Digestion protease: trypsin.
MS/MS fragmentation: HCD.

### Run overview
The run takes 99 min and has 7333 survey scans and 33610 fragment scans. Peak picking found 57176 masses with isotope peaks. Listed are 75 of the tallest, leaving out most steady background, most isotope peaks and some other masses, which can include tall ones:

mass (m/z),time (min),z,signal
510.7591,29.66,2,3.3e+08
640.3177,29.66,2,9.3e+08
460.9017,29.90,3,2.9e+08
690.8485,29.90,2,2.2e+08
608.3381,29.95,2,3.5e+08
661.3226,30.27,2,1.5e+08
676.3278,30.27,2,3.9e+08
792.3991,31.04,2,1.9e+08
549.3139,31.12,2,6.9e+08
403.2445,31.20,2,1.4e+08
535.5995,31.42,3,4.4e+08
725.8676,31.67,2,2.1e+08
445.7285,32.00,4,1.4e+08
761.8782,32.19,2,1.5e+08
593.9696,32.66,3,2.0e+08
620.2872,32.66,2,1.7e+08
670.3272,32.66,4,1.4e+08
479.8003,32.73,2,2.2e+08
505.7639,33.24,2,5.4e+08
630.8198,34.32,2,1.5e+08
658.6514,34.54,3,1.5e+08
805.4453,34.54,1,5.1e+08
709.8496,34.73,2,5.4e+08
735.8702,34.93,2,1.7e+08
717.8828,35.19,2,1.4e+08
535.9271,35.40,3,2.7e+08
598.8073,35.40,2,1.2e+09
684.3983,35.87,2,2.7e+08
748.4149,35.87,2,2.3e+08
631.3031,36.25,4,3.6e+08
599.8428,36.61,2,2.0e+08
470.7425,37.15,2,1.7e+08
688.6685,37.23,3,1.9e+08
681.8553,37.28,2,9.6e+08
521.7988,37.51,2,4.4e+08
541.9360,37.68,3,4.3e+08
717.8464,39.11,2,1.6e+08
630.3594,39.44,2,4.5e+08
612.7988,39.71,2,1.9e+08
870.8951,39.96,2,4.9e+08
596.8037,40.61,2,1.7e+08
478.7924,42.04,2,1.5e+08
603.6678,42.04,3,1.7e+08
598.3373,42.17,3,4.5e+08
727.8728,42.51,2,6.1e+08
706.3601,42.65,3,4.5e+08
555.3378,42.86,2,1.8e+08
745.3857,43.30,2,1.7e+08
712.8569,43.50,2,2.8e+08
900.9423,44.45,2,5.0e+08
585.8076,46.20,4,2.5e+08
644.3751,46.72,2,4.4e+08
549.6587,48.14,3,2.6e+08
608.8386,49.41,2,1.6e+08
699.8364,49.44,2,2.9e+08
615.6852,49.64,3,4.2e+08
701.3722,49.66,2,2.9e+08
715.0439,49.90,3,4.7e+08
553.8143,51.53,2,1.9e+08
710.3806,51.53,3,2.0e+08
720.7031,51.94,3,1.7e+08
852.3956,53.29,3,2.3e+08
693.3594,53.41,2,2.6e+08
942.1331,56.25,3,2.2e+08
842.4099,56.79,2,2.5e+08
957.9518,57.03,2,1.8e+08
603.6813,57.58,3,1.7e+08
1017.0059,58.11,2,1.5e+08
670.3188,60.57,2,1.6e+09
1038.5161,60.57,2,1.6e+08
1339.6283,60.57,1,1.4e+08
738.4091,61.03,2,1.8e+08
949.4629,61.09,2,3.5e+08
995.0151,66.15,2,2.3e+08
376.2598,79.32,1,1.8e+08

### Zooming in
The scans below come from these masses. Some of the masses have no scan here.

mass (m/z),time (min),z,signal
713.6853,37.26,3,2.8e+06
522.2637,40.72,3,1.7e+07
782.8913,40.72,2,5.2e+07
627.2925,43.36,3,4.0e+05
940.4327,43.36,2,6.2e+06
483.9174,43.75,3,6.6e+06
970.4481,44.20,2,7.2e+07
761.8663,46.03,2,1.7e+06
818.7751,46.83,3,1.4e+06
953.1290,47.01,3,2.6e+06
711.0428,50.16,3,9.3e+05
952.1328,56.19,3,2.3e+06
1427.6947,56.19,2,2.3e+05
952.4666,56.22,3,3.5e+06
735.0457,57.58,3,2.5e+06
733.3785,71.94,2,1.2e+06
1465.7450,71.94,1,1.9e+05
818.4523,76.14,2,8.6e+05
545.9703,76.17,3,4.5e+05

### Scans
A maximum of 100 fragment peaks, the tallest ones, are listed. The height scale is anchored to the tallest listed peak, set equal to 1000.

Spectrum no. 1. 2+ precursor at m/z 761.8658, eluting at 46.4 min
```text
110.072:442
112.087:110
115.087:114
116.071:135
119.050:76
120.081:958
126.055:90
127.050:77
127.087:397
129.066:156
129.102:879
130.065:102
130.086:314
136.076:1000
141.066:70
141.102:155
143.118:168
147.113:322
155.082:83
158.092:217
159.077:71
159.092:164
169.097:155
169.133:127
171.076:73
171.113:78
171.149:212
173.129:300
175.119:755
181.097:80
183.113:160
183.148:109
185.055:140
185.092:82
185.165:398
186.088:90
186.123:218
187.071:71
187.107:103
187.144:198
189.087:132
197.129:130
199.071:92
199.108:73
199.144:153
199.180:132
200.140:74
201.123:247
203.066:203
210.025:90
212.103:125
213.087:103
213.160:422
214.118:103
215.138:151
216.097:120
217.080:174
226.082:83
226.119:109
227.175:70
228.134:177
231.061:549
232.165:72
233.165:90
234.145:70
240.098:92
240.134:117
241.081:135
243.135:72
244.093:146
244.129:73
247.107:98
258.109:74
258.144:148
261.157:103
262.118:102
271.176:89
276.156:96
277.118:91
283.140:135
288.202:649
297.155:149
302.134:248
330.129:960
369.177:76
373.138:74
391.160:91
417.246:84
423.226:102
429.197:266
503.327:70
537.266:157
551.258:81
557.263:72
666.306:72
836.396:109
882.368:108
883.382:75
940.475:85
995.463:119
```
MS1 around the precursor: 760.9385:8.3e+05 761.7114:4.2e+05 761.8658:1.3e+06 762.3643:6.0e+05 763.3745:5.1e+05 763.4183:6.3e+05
Peptide: DDVVVLSEENFEK
Conf.: 0.99
Peaks accounted for: {"immonium F": 120.081, "y1-H2O": 129.102, "y1-NH3": 130.086, "y1": 147.113, "a2": 203.066, "b2": 231.061, "y2-H2O": 258.144, "y2": 276.156, "a3": 302.134, "b3": 330.129, "int(ENF)": 391.160, "y3": 423.226, "b4": 429.197, "y4": 537.266, "y5": 666.306, "y8": 995.463}

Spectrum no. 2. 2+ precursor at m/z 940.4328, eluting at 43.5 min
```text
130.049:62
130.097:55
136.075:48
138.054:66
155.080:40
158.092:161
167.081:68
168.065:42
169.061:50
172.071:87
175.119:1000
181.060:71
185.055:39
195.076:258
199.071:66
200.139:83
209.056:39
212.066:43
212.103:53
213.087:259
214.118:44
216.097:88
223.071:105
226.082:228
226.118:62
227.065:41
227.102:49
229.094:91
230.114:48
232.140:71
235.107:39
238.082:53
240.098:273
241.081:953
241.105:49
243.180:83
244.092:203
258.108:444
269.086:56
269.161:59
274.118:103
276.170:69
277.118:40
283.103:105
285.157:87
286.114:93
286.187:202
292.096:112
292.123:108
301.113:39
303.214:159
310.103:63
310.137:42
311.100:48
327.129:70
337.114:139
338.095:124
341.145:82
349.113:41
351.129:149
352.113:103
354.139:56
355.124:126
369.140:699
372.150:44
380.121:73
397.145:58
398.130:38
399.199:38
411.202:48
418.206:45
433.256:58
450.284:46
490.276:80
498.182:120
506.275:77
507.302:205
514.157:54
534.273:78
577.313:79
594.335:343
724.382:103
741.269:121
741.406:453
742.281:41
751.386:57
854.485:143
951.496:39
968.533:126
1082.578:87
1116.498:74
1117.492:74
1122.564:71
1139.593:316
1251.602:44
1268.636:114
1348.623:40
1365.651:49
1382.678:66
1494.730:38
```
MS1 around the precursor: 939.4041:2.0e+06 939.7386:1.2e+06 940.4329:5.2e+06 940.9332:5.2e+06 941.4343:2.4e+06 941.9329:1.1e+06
Peptide: [Gln->pyro-Glu]-QEQENEGNNIFSGFKR
Conf.: 0.99
Peaks accounted for: {"y1-NH3": 158.092, "int(GN)": 172.071, "y1": 175.119, "a2": 213.087, "int(EN-CO)": 216.097, "b2-H2O": 223.071, "int(EN-H2O)": 226.082, "int(NN)": 229.094, "int(EQ-CO)": 230.114, "int(FS)": 235.107, "int(EQ-H2O)": 240.098, "b2": 241.081, "int(EN)": 244.092, "int(EQ)": 258.108, "int(FK)": 276.170, "int(NEG-H2O)": 283.103, "int(GNN)": 286.114, "y2-NH3": 286.187, "int(NEG)": 301.113, "y2": 303.214, "a3": 341.145, "b3-H2O": 351.129, "b3-NH3": 352.113, "int(QEN-H2O)": 354.139, "b3": 369.140, "int(QEN)": 372.150, "int(GNNI)": 399.199, "y3-NH3": 433.256, "y3": 450.284, "y4-NH3": 490.276, "b4": 498.182, "y4": 507.302, "y5-NH3": 577.313, "y5": 594.335, "y6-NH3": 724.382, "b6": 741.269, "y6": 741.406, "y7": 854.485, "y8-NH3": 951.496, "y8": 968.533, "y9": 1082.578, "y10-NH3": 1122.564, "y10": 1139.593, "y11-NH3": 1251.602, "y11": 1268.636, "y12-NH3": 1365.651, "y12": 1382.678}

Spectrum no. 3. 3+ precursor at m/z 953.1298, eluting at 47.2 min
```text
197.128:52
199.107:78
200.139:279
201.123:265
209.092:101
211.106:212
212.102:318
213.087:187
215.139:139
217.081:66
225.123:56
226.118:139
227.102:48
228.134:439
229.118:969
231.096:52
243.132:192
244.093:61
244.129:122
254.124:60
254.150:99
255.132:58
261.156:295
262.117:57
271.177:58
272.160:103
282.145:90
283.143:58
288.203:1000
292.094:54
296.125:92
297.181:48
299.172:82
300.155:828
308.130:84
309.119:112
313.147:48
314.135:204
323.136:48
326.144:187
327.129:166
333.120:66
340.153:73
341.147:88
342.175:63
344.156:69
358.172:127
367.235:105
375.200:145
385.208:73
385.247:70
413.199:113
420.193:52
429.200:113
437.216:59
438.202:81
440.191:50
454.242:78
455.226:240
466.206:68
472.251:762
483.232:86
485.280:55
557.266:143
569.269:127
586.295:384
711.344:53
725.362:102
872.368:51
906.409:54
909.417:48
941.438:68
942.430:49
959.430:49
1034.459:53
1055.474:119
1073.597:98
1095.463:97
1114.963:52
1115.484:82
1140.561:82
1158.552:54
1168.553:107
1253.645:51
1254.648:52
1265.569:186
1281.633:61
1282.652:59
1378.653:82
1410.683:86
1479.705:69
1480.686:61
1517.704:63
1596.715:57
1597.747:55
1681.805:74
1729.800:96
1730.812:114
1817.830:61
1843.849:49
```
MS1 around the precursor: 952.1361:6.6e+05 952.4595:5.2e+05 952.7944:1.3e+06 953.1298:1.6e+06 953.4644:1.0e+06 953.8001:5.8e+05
Peptide: NLN[Deamidated]PTDVVALSGGHTIGISHC[Carbamidomethyl]SSFTNR as its M+2 isotope
Conf.: 0.60
Runners-up: NLNPTDVVALSGGHTIGISHC[Carbamidomethyl]SSFTNR as its M+3 isotope (0.25)
The 1 Da shift has two readings: isotope or deamidation.
Peaks accounted for under the best match: {"a2": 200.139, "b2-NH3": 211.106, "b2": 228.134, "y6": 711.344, "y17++": 909.417, "y9": 1095.463, "y11": 1265.569, "y12": 1378.653, "y13": 1479.705, "y16": 1730.812, "y17": 1817.830}

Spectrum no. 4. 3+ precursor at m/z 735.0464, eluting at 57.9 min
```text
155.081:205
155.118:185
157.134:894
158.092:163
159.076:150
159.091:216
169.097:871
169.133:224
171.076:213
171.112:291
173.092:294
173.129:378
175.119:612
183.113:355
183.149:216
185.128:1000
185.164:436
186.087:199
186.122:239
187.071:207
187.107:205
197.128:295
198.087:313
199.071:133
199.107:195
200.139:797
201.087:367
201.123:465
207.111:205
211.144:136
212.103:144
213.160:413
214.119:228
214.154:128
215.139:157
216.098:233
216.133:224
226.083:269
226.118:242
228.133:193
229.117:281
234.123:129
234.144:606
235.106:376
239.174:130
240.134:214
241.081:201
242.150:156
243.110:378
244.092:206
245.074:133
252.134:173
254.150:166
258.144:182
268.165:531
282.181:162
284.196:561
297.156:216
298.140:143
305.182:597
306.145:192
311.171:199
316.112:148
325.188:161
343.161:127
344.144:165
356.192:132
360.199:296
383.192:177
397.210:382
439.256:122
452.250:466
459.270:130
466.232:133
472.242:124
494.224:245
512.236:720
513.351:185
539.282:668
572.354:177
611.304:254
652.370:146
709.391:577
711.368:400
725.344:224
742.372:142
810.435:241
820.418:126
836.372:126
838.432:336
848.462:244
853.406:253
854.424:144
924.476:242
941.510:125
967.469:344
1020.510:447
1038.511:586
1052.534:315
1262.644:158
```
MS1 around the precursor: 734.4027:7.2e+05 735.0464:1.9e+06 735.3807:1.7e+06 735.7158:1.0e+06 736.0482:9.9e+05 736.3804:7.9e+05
Peptide: AKPAVEDVNQLAEEGLSFASK
Conf.: 0.99
Peaks accounted for: {"b2-NH3": 183.113, "b2": 200.139, "y2-H2O": 216.133, "y2": 234.144, "int(GLS-H2O)": 240.134, "int(GLS)": 258.144, "int(PAV)": 268.165, "y3": 305.182, "int(SFA)": 306.145, "int(EEG)": 316.112, "int(VED)": 344.144, "b7++": 356.192, "b8-NH3++": 397.210, "y4": 452.250, "int(PAVED)": 512.236, "y5": 539.282, "int(PAVEDV)": 611.304, "y6": 652.370, "y7": 709.391, "b7": 711.368, "b8": 810.435, "y8-H2O": 820.418, "y8": 838.432, "b9": 924.476, "y9": 967.469, "y10-H2O": 1020.510, "y10": 1038.511, "b10": 1052.534}

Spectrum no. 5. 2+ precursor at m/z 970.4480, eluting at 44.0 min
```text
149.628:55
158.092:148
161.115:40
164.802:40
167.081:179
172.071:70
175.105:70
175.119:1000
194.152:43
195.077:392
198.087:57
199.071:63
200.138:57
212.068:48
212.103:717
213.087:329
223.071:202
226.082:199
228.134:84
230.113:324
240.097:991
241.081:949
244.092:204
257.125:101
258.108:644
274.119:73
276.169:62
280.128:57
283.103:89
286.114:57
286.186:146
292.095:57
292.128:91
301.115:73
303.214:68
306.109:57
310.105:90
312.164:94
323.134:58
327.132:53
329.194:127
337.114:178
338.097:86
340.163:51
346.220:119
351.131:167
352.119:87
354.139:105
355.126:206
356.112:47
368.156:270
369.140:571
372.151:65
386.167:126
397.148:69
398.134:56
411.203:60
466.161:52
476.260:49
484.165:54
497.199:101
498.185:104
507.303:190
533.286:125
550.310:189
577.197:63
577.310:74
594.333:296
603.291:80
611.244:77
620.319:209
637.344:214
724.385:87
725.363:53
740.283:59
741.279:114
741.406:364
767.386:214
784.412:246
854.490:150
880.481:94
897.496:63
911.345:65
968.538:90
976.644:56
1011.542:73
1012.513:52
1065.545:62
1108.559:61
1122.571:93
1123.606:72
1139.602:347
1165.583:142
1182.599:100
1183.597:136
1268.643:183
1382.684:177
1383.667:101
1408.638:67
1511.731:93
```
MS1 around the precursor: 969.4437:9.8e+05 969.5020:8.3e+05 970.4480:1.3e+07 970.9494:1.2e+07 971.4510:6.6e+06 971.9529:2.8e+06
Peptide: no peptide assigned

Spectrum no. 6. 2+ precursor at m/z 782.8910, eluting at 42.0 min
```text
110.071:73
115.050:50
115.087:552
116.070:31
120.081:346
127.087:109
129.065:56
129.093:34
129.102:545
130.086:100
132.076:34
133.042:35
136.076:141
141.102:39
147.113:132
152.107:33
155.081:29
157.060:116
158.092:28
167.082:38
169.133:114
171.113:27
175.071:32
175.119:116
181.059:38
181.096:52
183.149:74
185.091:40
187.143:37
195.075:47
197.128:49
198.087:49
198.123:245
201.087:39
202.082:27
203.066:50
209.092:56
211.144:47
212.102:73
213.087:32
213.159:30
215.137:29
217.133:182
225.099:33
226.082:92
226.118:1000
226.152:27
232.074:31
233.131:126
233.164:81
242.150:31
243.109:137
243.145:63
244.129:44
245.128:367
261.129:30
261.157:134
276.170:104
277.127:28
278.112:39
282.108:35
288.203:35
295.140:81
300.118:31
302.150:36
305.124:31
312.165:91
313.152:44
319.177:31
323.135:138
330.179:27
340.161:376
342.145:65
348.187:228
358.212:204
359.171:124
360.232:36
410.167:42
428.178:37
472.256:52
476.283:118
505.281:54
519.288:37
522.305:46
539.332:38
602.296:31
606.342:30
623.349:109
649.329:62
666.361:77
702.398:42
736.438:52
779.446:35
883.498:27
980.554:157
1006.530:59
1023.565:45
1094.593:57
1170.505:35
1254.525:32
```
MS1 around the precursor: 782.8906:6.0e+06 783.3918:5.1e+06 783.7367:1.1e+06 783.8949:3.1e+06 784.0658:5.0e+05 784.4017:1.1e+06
Peptide: SDPQNPFIFK[Carbamyl]SNK
Conf.: 0.35
Peaks accounted for: {"immonium F": 120.081, "y1-H2O": 129.102, "y1-NH3": 130.086, "y1": 147.113, "a2": 175.071, "b2": 203.066, "y2-H2O": 243.145, "y2-NH3": 244.129, "y2": 261.157, "b3-H2O": 282.108, "b3": 300.118, "y3-H2O": 330.179, "y3": 348.187, "b4-H2O": 410.167, "b4": 428.178, "y4": 519.288, "y5-NH3": 649.329, "y5": 666.361, "y6": 779.446, "y8-NH3": 1006.530, "y8": 1023.565}

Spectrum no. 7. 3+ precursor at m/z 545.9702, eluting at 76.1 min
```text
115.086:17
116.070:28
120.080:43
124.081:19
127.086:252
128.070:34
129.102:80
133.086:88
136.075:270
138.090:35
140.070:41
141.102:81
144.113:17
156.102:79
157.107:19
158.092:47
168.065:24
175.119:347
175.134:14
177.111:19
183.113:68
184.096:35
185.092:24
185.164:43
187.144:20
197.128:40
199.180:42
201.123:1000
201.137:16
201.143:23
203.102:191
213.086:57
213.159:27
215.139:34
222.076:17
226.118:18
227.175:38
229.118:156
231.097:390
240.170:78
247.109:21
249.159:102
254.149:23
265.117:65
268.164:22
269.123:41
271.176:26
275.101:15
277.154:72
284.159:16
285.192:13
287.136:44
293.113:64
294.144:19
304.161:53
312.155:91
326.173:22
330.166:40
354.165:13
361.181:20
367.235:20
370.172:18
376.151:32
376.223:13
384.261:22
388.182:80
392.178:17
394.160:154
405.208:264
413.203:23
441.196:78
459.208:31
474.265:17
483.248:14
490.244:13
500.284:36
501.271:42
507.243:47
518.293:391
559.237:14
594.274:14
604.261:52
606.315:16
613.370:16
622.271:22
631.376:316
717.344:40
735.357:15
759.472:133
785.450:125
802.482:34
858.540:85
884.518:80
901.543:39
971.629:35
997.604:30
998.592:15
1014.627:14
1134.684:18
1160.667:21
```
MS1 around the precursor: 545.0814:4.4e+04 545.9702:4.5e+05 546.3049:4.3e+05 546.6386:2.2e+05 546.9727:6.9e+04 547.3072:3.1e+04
Peptide: DLTEYLVK[Carbamyl]ILTER
Conf.: 0.90
Peaks accounted for: {"immonium Y": 136.075, "y1-H2O": 157.107, "y1-NH3": 158.092, "y1": 175.119, "int(LV-CO)": 185.164, "int(LT-CO)": 187.144, "int(LT-H2O)": 197.128, "int(IL-CO)": 199.180, "a2": 201.123, "int(TE-CO)": 203.102, "int(TE-H2O)": 213.086, "int(LV)": 213.159, "int(LT)": 215.139, "int(IL)": 227.175, "b2": 229.118, "int(TE)": 231.097, "int(YL-CO)": 249.159, "int(EY-CO)": 265.117, "int(VK[Carbamyl])": 271.176, "int(EY-H2O)": 275.101, "int(YL)": 277.154, "int(K[Carbamyl]I)": 285.192, "y2-NH3": 287.136, "int(EY)": 293.113, "y2": 304.161, "b3-H2O": 312.155, "b3": 330.166, "int(TEY-H2O)": 376.151, "int(YLV)": 376.223, "int(LVK[Carbamyl])": 384.261, "y3-NH3": 388.182, "int(TEY)": 394.160, "y3": 405.208, "b4-H2O": 441.196, "b4": 459.208, "y4-H2O": 500.284, "y4-NH3": 501.271, "int(LTEY)": 507.243, "y4": 518.293, "a5": 594.274, "b5-H2O": 604.261, "y5-H2O": 613.370, "b5": 622.271, "y5": 631.376, "b6-H2O": 717.344, "b6": 735.357, "y6-NH3": 785.450, "y6": 802.482, "y7-NH3": 884.518, "y7": 901.543, "y8-NH3": 997.604, "y8": 1014.627, "y9-NH3": 1160.667}

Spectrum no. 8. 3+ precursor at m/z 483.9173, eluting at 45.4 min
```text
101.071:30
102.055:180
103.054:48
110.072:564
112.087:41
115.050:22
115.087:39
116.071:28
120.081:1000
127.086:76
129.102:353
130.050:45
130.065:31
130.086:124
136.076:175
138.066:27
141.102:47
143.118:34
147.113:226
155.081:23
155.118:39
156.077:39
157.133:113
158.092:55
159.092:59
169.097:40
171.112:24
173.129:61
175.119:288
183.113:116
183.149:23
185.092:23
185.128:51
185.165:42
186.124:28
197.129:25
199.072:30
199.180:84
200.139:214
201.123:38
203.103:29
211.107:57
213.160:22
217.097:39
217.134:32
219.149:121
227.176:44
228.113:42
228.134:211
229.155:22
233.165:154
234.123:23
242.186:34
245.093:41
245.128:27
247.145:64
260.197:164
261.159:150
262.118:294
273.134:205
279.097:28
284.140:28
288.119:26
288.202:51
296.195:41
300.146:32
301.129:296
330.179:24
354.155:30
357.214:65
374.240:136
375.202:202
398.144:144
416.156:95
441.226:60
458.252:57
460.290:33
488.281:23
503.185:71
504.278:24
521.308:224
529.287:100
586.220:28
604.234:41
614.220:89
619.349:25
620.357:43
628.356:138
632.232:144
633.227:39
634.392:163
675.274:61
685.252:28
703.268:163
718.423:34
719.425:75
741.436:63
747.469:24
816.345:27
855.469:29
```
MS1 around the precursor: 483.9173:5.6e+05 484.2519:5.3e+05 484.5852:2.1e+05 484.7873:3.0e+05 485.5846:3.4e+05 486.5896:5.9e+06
Peptide: HYDSEAILFNIK
Conf.: 0.99
Peaks accounted for: {"immonium E": 102.055, "immonium H": 110.072, "immonium F": 120.081, "y1-H2O": 129.102, "y1-NH3": 130.086, "immonium Y": 136.076, "y1": 147.113, "int(AI-CO)": 157.133, "int(AI)": 185.128, "int(IL-CO)": 199.180, "int(NI-CO)": 200.139, "int(IL)": 227.176, "int(NI)": 228.134, "int(FN-CO)": 234.123, "y2-H2O": 242.186, "y2": 260.197, "y4++": 261.159, "int(FN)": 262.118, "a2": 273.134, "int(YD)": 279.097, "int(SEA)": 288.119, "b2": 301.129, "y3-NH3": 357.214, "y3": 374.240, "int(LFN)": 375.202, "b3-H2O": 398.144, "b3": 416.156, "b4": 503.185, "y4-NH3": 504.278, "y4": 521.308, "a5": 604.234, "b5-H2O": 614.220, "b5": 632.232, "y5": 634.392, "a6": 675.274, "b6-H2O": 685.252, "b6": 703.268, "y6": 747.469, "b7": 816.345}

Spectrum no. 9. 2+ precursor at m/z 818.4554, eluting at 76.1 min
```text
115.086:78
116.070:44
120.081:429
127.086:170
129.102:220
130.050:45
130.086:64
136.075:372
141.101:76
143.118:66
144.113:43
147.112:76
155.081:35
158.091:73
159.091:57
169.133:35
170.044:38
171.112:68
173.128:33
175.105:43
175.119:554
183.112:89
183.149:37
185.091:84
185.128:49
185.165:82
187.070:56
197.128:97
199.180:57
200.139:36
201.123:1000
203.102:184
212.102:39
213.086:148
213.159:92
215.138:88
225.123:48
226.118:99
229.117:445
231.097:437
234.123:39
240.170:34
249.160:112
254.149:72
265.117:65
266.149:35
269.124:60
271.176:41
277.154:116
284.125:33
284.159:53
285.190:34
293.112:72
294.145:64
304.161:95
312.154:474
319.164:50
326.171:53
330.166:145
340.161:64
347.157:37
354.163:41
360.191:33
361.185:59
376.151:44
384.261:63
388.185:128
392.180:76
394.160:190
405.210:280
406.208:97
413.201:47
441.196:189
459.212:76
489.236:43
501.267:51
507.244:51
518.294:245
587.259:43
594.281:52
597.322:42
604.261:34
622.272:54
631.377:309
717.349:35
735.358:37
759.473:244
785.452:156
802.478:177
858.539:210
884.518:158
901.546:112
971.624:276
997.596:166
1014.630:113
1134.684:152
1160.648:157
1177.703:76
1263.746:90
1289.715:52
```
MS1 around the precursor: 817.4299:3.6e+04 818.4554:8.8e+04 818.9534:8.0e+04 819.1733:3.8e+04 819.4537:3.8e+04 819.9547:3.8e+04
The same neutral mass as scan 7, at another charge and at about the same time. The peaks in common include scan 7's y1, y2, y3, y4, y5, y6, y7 and y8.
Peptide: DLTEYLVK[Carbamyl]ILTER
Conf.: 0.90
Peaks accounted for: {"immonium Y": 136.075, "y1-NH3": 158.091, "y1": 175.119, "int(LV-CO)": 185.165, "int(LT-H2O)": 197.128, "a2": 201.123, "int(TE-CO)": 203.102, "int(TE-H2O)": 213.086, "int(LV)": 213.159, "int(LT)": 215.138, "b2": 229.117, "int(TE)": 231.097, "int(YL-CO)": 249.160, "int(EY-CO)": 265.117, "int(VK[Carbamyl])": 271.176, "int(YL)": 277.154, "int(K[Carbamyl]I)": 285.190, "int(EY)": 293.112, "y2": 304.161, "b3-H2O": 312.154, "b3": 330.166, "int(TEY-H2O)": 376.151, "int(LVK[Carbamyl])": 384.261, "y3-NH3": 388.185, "int(TEY)": 394.160, "y3": 405.210, "b4-H2O": 441.196, "b4": 459.212, "y4-NH3": 501.267, "int(LTEY)": 507.244, "y4": 518.294, "a5": 594.281, "b5-H2O": 604.261, "b5": 622.272, "y5": 631.377, "b6-H2O": 717.349, "b6": 735.358, "y6-NH3": 785.452, "y6": 802.478, "y7-NH3": 884.518, "y7": 901.546, "y8-NH3": 997.596, "y8": 1014.630, "y9": 1177.703, "y10-NH3": 1289.715}

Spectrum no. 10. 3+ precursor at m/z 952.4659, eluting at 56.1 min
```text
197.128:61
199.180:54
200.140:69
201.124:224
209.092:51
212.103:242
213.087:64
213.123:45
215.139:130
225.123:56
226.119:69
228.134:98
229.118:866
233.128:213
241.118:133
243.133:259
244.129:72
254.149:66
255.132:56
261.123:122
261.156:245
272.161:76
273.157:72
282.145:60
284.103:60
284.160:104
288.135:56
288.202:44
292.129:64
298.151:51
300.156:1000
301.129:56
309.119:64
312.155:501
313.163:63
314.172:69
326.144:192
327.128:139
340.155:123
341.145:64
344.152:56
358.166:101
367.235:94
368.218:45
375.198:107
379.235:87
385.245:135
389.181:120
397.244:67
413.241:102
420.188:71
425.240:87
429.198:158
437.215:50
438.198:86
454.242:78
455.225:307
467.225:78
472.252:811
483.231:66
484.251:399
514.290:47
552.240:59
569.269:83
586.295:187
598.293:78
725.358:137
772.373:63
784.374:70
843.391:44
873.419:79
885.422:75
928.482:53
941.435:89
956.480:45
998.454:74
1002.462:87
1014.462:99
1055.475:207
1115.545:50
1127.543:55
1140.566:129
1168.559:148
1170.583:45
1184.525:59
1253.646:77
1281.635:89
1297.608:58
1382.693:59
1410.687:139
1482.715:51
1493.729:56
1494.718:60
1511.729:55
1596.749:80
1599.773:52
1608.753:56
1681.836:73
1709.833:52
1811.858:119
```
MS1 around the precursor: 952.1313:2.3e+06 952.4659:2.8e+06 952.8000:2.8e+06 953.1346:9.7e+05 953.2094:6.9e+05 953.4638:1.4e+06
Peptide: LDALEPDNRIESEGGLIETWNPNNR as its M+3 isotope
Conf.: 0.25
Runners-up: LDALEPDNRIESEGGLIETWN[Deamidated]PNNR as its M+2 isotope (0.05)
The 1 Da shift has two readings: isotope or deamidation.
Peaks accounted for under the best match: {"a2": 201.124, "int(GGL)": 228.134, "b2": 229.118, "a3": 272.161, "b3-H2O": 282.145, "b3": 300.156, "int(ALE)": 314.172, "int(NPN)": 326.144, "int(PDN)": 327.128, "a4": 385.245, "b4": 413.241, "int(DALE)": 429.198, "y4-NH3": 483.231, "int(PDNRIE)": 725.358, "b21-NH3++": 1168.559, "b13": 1482.715, "b15": 1596.749, "a16": 1681.836, "b16": 1709.833, "y16-NH3": 1811.858}

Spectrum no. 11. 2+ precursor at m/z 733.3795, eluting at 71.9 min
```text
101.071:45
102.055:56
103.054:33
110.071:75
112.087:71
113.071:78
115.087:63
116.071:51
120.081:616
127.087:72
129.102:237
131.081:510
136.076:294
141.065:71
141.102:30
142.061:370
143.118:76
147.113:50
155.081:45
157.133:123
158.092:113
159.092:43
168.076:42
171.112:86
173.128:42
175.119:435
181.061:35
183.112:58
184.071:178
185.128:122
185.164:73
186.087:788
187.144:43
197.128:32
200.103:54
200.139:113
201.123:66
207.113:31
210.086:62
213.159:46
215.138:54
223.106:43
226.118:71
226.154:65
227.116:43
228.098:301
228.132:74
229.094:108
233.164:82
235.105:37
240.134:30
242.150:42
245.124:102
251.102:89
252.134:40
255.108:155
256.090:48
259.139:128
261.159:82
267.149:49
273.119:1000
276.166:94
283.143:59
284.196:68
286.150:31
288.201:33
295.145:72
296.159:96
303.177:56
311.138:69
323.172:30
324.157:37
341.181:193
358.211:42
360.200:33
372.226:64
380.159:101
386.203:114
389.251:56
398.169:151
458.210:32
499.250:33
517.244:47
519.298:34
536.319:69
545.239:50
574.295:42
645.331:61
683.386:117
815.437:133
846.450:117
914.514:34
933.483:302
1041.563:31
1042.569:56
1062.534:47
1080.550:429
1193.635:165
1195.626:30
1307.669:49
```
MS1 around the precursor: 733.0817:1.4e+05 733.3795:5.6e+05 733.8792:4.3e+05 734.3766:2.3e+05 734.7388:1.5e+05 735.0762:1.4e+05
Peptide: [Carbamidomethyl]-TNIFSYFFLTR
Conf.: 0.85
Peaks accounted for: {"immonium R-NH3": 112.087, "immonium F": 120.081, "a1": 131.081, "immonium Y": 136.076, "y1-NH3": 158.092, "y1": 175.119, "int(LT-CO)": 187.144, "int(LT-H2O)": 197.128, "int(NI-CO)": 200.139, "int(FS-CO)": 207.113, "int(LT)": 215.138, "int(SY-CO)": 223.106, "int(NI)": 228.132, "int(IF-CO)": 233.164, "int(FS)": 235.105, "a2": 245.124, "int(SY)": 251.102, "b2-H2O": 255.108, "b2-NH3": 256.090, "y2-NH3": 259.139, "int(IF)": 261.159, "int(FF-CO)": 267.149, "b2": 273.119, "y2": 276.166, "int(YF-CO)": 283.143, "int(FF)": 295.145, "int(YF)": 311.138, "a3": 358.211, "y3-NH3": 372.226, "int(FSY-H2O)": 380.159, "b3": 386.203, "y3": 389.251, "int(FSY)": 398.169, "int(YFF)": 458.210, "y4": 536.319, "int(FSYF)": 545.239, "y10-H2O++": 645.331, "y5": 683.386, "y6": 846.450, "y7": 933.483, "y8-H2O": 1062.534, "y8": 1080.550, "y9": 1193.635, "y10": 1307.669}

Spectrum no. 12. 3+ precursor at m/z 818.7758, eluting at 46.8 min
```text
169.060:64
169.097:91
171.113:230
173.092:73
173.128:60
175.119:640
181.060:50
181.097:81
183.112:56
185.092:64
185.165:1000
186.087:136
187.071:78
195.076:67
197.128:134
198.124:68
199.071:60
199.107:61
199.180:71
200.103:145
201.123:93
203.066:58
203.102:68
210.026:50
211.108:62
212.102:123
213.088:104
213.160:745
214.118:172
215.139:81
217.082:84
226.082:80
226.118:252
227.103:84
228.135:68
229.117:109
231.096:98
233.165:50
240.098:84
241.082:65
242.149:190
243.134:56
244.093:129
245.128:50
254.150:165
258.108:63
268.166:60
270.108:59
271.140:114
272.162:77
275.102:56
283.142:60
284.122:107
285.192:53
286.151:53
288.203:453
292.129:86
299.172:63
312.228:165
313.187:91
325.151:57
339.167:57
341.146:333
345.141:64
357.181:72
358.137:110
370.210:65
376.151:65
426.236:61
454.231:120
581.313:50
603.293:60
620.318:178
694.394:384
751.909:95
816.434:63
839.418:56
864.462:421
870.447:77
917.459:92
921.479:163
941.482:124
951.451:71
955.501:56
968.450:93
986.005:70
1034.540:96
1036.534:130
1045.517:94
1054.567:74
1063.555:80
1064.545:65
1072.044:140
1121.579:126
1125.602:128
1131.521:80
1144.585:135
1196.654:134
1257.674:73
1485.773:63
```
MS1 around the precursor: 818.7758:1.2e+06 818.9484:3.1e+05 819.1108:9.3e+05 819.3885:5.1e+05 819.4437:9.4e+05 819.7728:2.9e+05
Peptide: VIVATENPQDIIVQSARPYGQR
Conf.: 0.99
Peaks accounted for: {"int(VA)": 171.113, "int(AT)": 173.092, "y1": 175.119, "a2": 185.165, "int(GQ)": 186.087, "int(PQ-CO)": 198.124, "int(DI-CO)": 201.123, "int(TE-CO)": 203.102, "int(NP)": 212.102, "int(TE-H2O)": 213.088, "b2": 213.160, "int(EN-H2O)": 226.082, "int(PQ)": 226.118, "int(VQ)": 228.135, "int(DI)": 229.117, "int(TE)": 231.096, "int(EN)": 244.093, "int(VAT-H2O)": 254.150, "int(VAT)": 272.162, "y2-NH3": 286.151, "b3": 312.228, "int(ENP)": 341.146, "int(TEN)": 345.141, "int(PQDI)": 454.231, "y10++": 581.313, "y5-NH3": 603.293, "y5": 620.318, "y12++": 694.394, "y13++": 751.909, "y15++": 864.462, "y8-NH3": 917.459, "y16++": 921.479, "y17++": 986.005, "y18++": 1036.534, "y9-NH3": 1045.517, "y19++": 1072.044, "y20++": 1121.579, "y10-NH3": 1144.585, "y11-NH3": 1257.674, "y13-NH3": 1485.773}

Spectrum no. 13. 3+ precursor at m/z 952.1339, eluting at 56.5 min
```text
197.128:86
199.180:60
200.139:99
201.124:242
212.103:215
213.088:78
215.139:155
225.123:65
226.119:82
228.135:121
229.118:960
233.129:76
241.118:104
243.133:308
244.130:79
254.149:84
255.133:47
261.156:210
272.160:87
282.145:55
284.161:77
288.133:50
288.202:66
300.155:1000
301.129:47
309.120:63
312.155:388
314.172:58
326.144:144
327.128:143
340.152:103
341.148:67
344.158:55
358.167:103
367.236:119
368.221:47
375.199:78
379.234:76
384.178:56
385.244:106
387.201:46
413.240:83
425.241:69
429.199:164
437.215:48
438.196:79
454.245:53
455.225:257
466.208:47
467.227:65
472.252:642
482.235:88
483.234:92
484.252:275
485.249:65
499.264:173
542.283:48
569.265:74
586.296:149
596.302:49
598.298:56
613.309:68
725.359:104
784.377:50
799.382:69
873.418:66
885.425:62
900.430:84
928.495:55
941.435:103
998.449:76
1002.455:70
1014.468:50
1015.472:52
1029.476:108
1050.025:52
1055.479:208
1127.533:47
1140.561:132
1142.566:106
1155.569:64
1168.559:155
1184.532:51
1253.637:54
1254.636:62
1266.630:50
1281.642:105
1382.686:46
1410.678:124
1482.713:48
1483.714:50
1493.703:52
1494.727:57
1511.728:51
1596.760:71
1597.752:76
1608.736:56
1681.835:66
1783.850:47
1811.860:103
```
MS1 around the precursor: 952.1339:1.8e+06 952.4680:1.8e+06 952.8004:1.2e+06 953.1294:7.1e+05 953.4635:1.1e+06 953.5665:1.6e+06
Peptide: LDALEPDNRIESEGGLIETWNPNNR as its M+2 isotope
Conf.: 0.85
Peaks accounted for: {"a2": 201.124, "int(GGL)": 228.135, "b2": 229.118, "a3": 272.160, "b3-H2O": 282.145, "b3": 300.155, "int(ALE)": 314.172, "int(NPN)": 326.144, "int(PDN)": 327.128, "a4": 385.244, "b4": 413.240, "int(DALE)": 429.199, "y4-NH3": 483.234, "int(DNRI)": 499.264, "b5": 542.283, "int(PDNRIE)": 725.359, "y18++": 1050.025, "b21-NH3++": 1168.559, "b11": 1266.630, "b13": 1482.713, "b13 13C": 1483.714, "b15": 1596.760, "b15 13C": 1597.752, "y16-NH3": 1811.860}

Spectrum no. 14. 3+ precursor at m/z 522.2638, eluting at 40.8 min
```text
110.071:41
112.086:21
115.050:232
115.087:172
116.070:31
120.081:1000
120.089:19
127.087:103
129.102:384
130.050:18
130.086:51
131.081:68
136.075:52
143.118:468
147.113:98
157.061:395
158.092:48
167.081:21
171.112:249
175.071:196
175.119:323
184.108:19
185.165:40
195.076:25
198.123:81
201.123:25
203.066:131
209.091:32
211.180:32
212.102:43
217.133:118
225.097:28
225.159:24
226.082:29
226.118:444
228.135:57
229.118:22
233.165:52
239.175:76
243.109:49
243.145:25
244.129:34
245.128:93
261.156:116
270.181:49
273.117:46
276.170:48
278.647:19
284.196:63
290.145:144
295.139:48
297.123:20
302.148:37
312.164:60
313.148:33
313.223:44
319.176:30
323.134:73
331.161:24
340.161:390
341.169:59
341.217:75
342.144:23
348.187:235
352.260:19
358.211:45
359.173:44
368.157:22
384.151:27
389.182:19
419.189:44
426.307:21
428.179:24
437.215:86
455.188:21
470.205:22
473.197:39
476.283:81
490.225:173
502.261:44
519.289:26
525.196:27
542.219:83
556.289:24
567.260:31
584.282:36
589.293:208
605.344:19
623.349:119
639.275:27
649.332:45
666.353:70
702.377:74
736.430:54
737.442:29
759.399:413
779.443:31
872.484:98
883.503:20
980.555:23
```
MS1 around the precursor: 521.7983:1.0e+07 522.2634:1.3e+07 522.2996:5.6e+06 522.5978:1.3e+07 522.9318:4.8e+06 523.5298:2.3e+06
Peptide: SDPQNPFIFK[Carbamyl]SNK
Conf.: 0.85
Peaks accounted for: {"immonium F": 120.081, "y1-H2O": 129.102, "y1-NH3": 130.086, "y2++": 131.081, "y1": 147.113, "a2": 175.071, "b2": 203.066, "y2-H2O": 243.145, "y2-NH3": 244.129, "y2": 261.156, "y3-NH3": 331.161, "int(PQN)": 340.161, "y3": 348.187, "int(PFI)": 358.211, "int(NPF)": 359.173, "b4": 428.179, "int(PQNP)": 437.215, "int(DPQN)": 455.188, "y4-NH3": 502.261, "y4": 519.289, "b5-NH3": 525.196, "b5": 542.219, "int(PQNPF)": 584.282, "b6": 639.275, "y5-NH3": 649.332, "y5": 666.353, "y6": 779.443}

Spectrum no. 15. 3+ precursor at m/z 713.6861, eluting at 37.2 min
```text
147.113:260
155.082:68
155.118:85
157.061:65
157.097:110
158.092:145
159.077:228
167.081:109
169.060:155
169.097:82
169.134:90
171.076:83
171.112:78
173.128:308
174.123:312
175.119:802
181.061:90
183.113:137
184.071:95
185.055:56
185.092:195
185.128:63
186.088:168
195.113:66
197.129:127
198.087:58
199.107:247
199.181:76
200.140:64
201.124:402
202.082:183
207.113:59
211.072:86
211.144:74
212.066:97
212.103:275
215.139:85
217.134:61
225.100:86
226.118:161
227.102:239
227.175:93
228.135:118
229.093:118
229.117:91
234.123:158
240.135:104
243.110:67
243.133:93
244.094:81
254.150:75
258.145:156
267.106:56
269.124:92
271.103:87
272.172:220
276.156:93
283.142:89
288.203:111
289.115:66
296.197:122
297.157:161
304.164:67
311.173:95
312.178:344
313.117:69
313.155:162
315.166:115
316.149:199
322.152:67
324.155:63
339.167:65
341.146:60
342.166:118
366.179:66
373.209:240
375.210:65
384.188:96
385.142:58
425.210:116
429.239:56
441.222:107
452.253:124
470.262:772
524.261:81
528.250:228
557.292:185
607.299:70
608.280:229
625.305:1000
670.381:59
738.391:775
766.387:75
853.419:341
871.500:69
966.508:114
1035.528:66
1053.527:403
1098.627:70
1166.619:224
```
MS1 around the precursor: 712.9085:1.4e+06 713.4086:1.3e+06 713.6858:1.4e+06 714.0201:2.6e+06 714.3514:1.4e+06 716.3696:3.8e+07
Peptide: ASANNNSNSLLSLDLPSHER
Conf.: 0.99
Peaks accounted for: {"y1-NH3": 158.092, "b2": 159.077, "y1": 175.119, "b3-H2O": 212.103, "int(SNS-H2O)": 271.103, "int(SNS)": 289.115, "int(NSL-H2O)": 297.157, "y2": 304.164, "y5++": 313.155, "int(NSL)": 315.166, "int(SLD)": 316.149, "int(PSH)": 322.152, "y3": 441.222, "y4": 528.250, "y5-H2O": 607.299, "y5-NH3": 608.280, "y5": 625.305, "y6": 738.391, "y7": 853.419, "y8": 966.508, "y9-H2O": 1035.528, "y9": 1053.527, "y10": 1166.619}

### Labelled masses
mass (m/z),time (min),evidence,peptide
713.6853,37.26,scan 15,ASANNNSNSLLSLDLPSHER
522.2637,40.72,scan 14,SDPQNPFIFK[Carbamyl]SNK
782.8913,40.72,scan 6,SDPQNPFIFK[Carbamyl]SNK (only a guess)
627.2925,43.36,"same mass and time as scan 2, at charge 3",[Gln->pyro-Glu]-QEQENEGNNIFSGFKR
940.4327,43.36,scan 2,[Gln->pyro-Glu]-QEQENEGNNIFSGFKR
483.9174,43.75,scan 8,HYDSEAILFNIK
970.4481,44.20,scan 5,unlabelled
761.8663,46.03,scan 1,DDVVVLSEENFEK
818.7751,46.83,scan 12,VIVATENPQDIIVQSARPYGQR
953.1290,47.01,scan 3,NLN[Deamidated]PTDVVALSGGHTIGISHC[Carbamidomethyl]SSFTNR as its M+2 isotope (uncertain)
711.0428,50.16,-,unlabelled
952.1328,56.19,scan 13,LDALEPDNRIESEGGLIETWNPNNR as its M+2 isotope
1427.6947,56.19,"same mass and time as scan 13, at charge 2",LDALEPDNRIESEGGLIETWNPNNR as its M+2 isotope
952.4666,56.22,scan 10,LDALEPDNRIESEGGLIETWNPNNR as its M+3 isotope (only a guess)
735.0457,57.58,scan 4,AKPAVEDVNQLAEEGLSFASK
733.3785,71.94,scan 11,[Carbamidomethyl]-TNIFSYFFLTR
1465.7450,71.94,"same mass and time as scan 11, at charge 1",[Carbamidomethyl]-TNIFSYFFLTR
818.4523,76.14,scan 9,DLTEYLVK[Carbamyl]ILTER
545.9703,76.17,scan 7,DLTEYLVK[Carbamyl]ILTER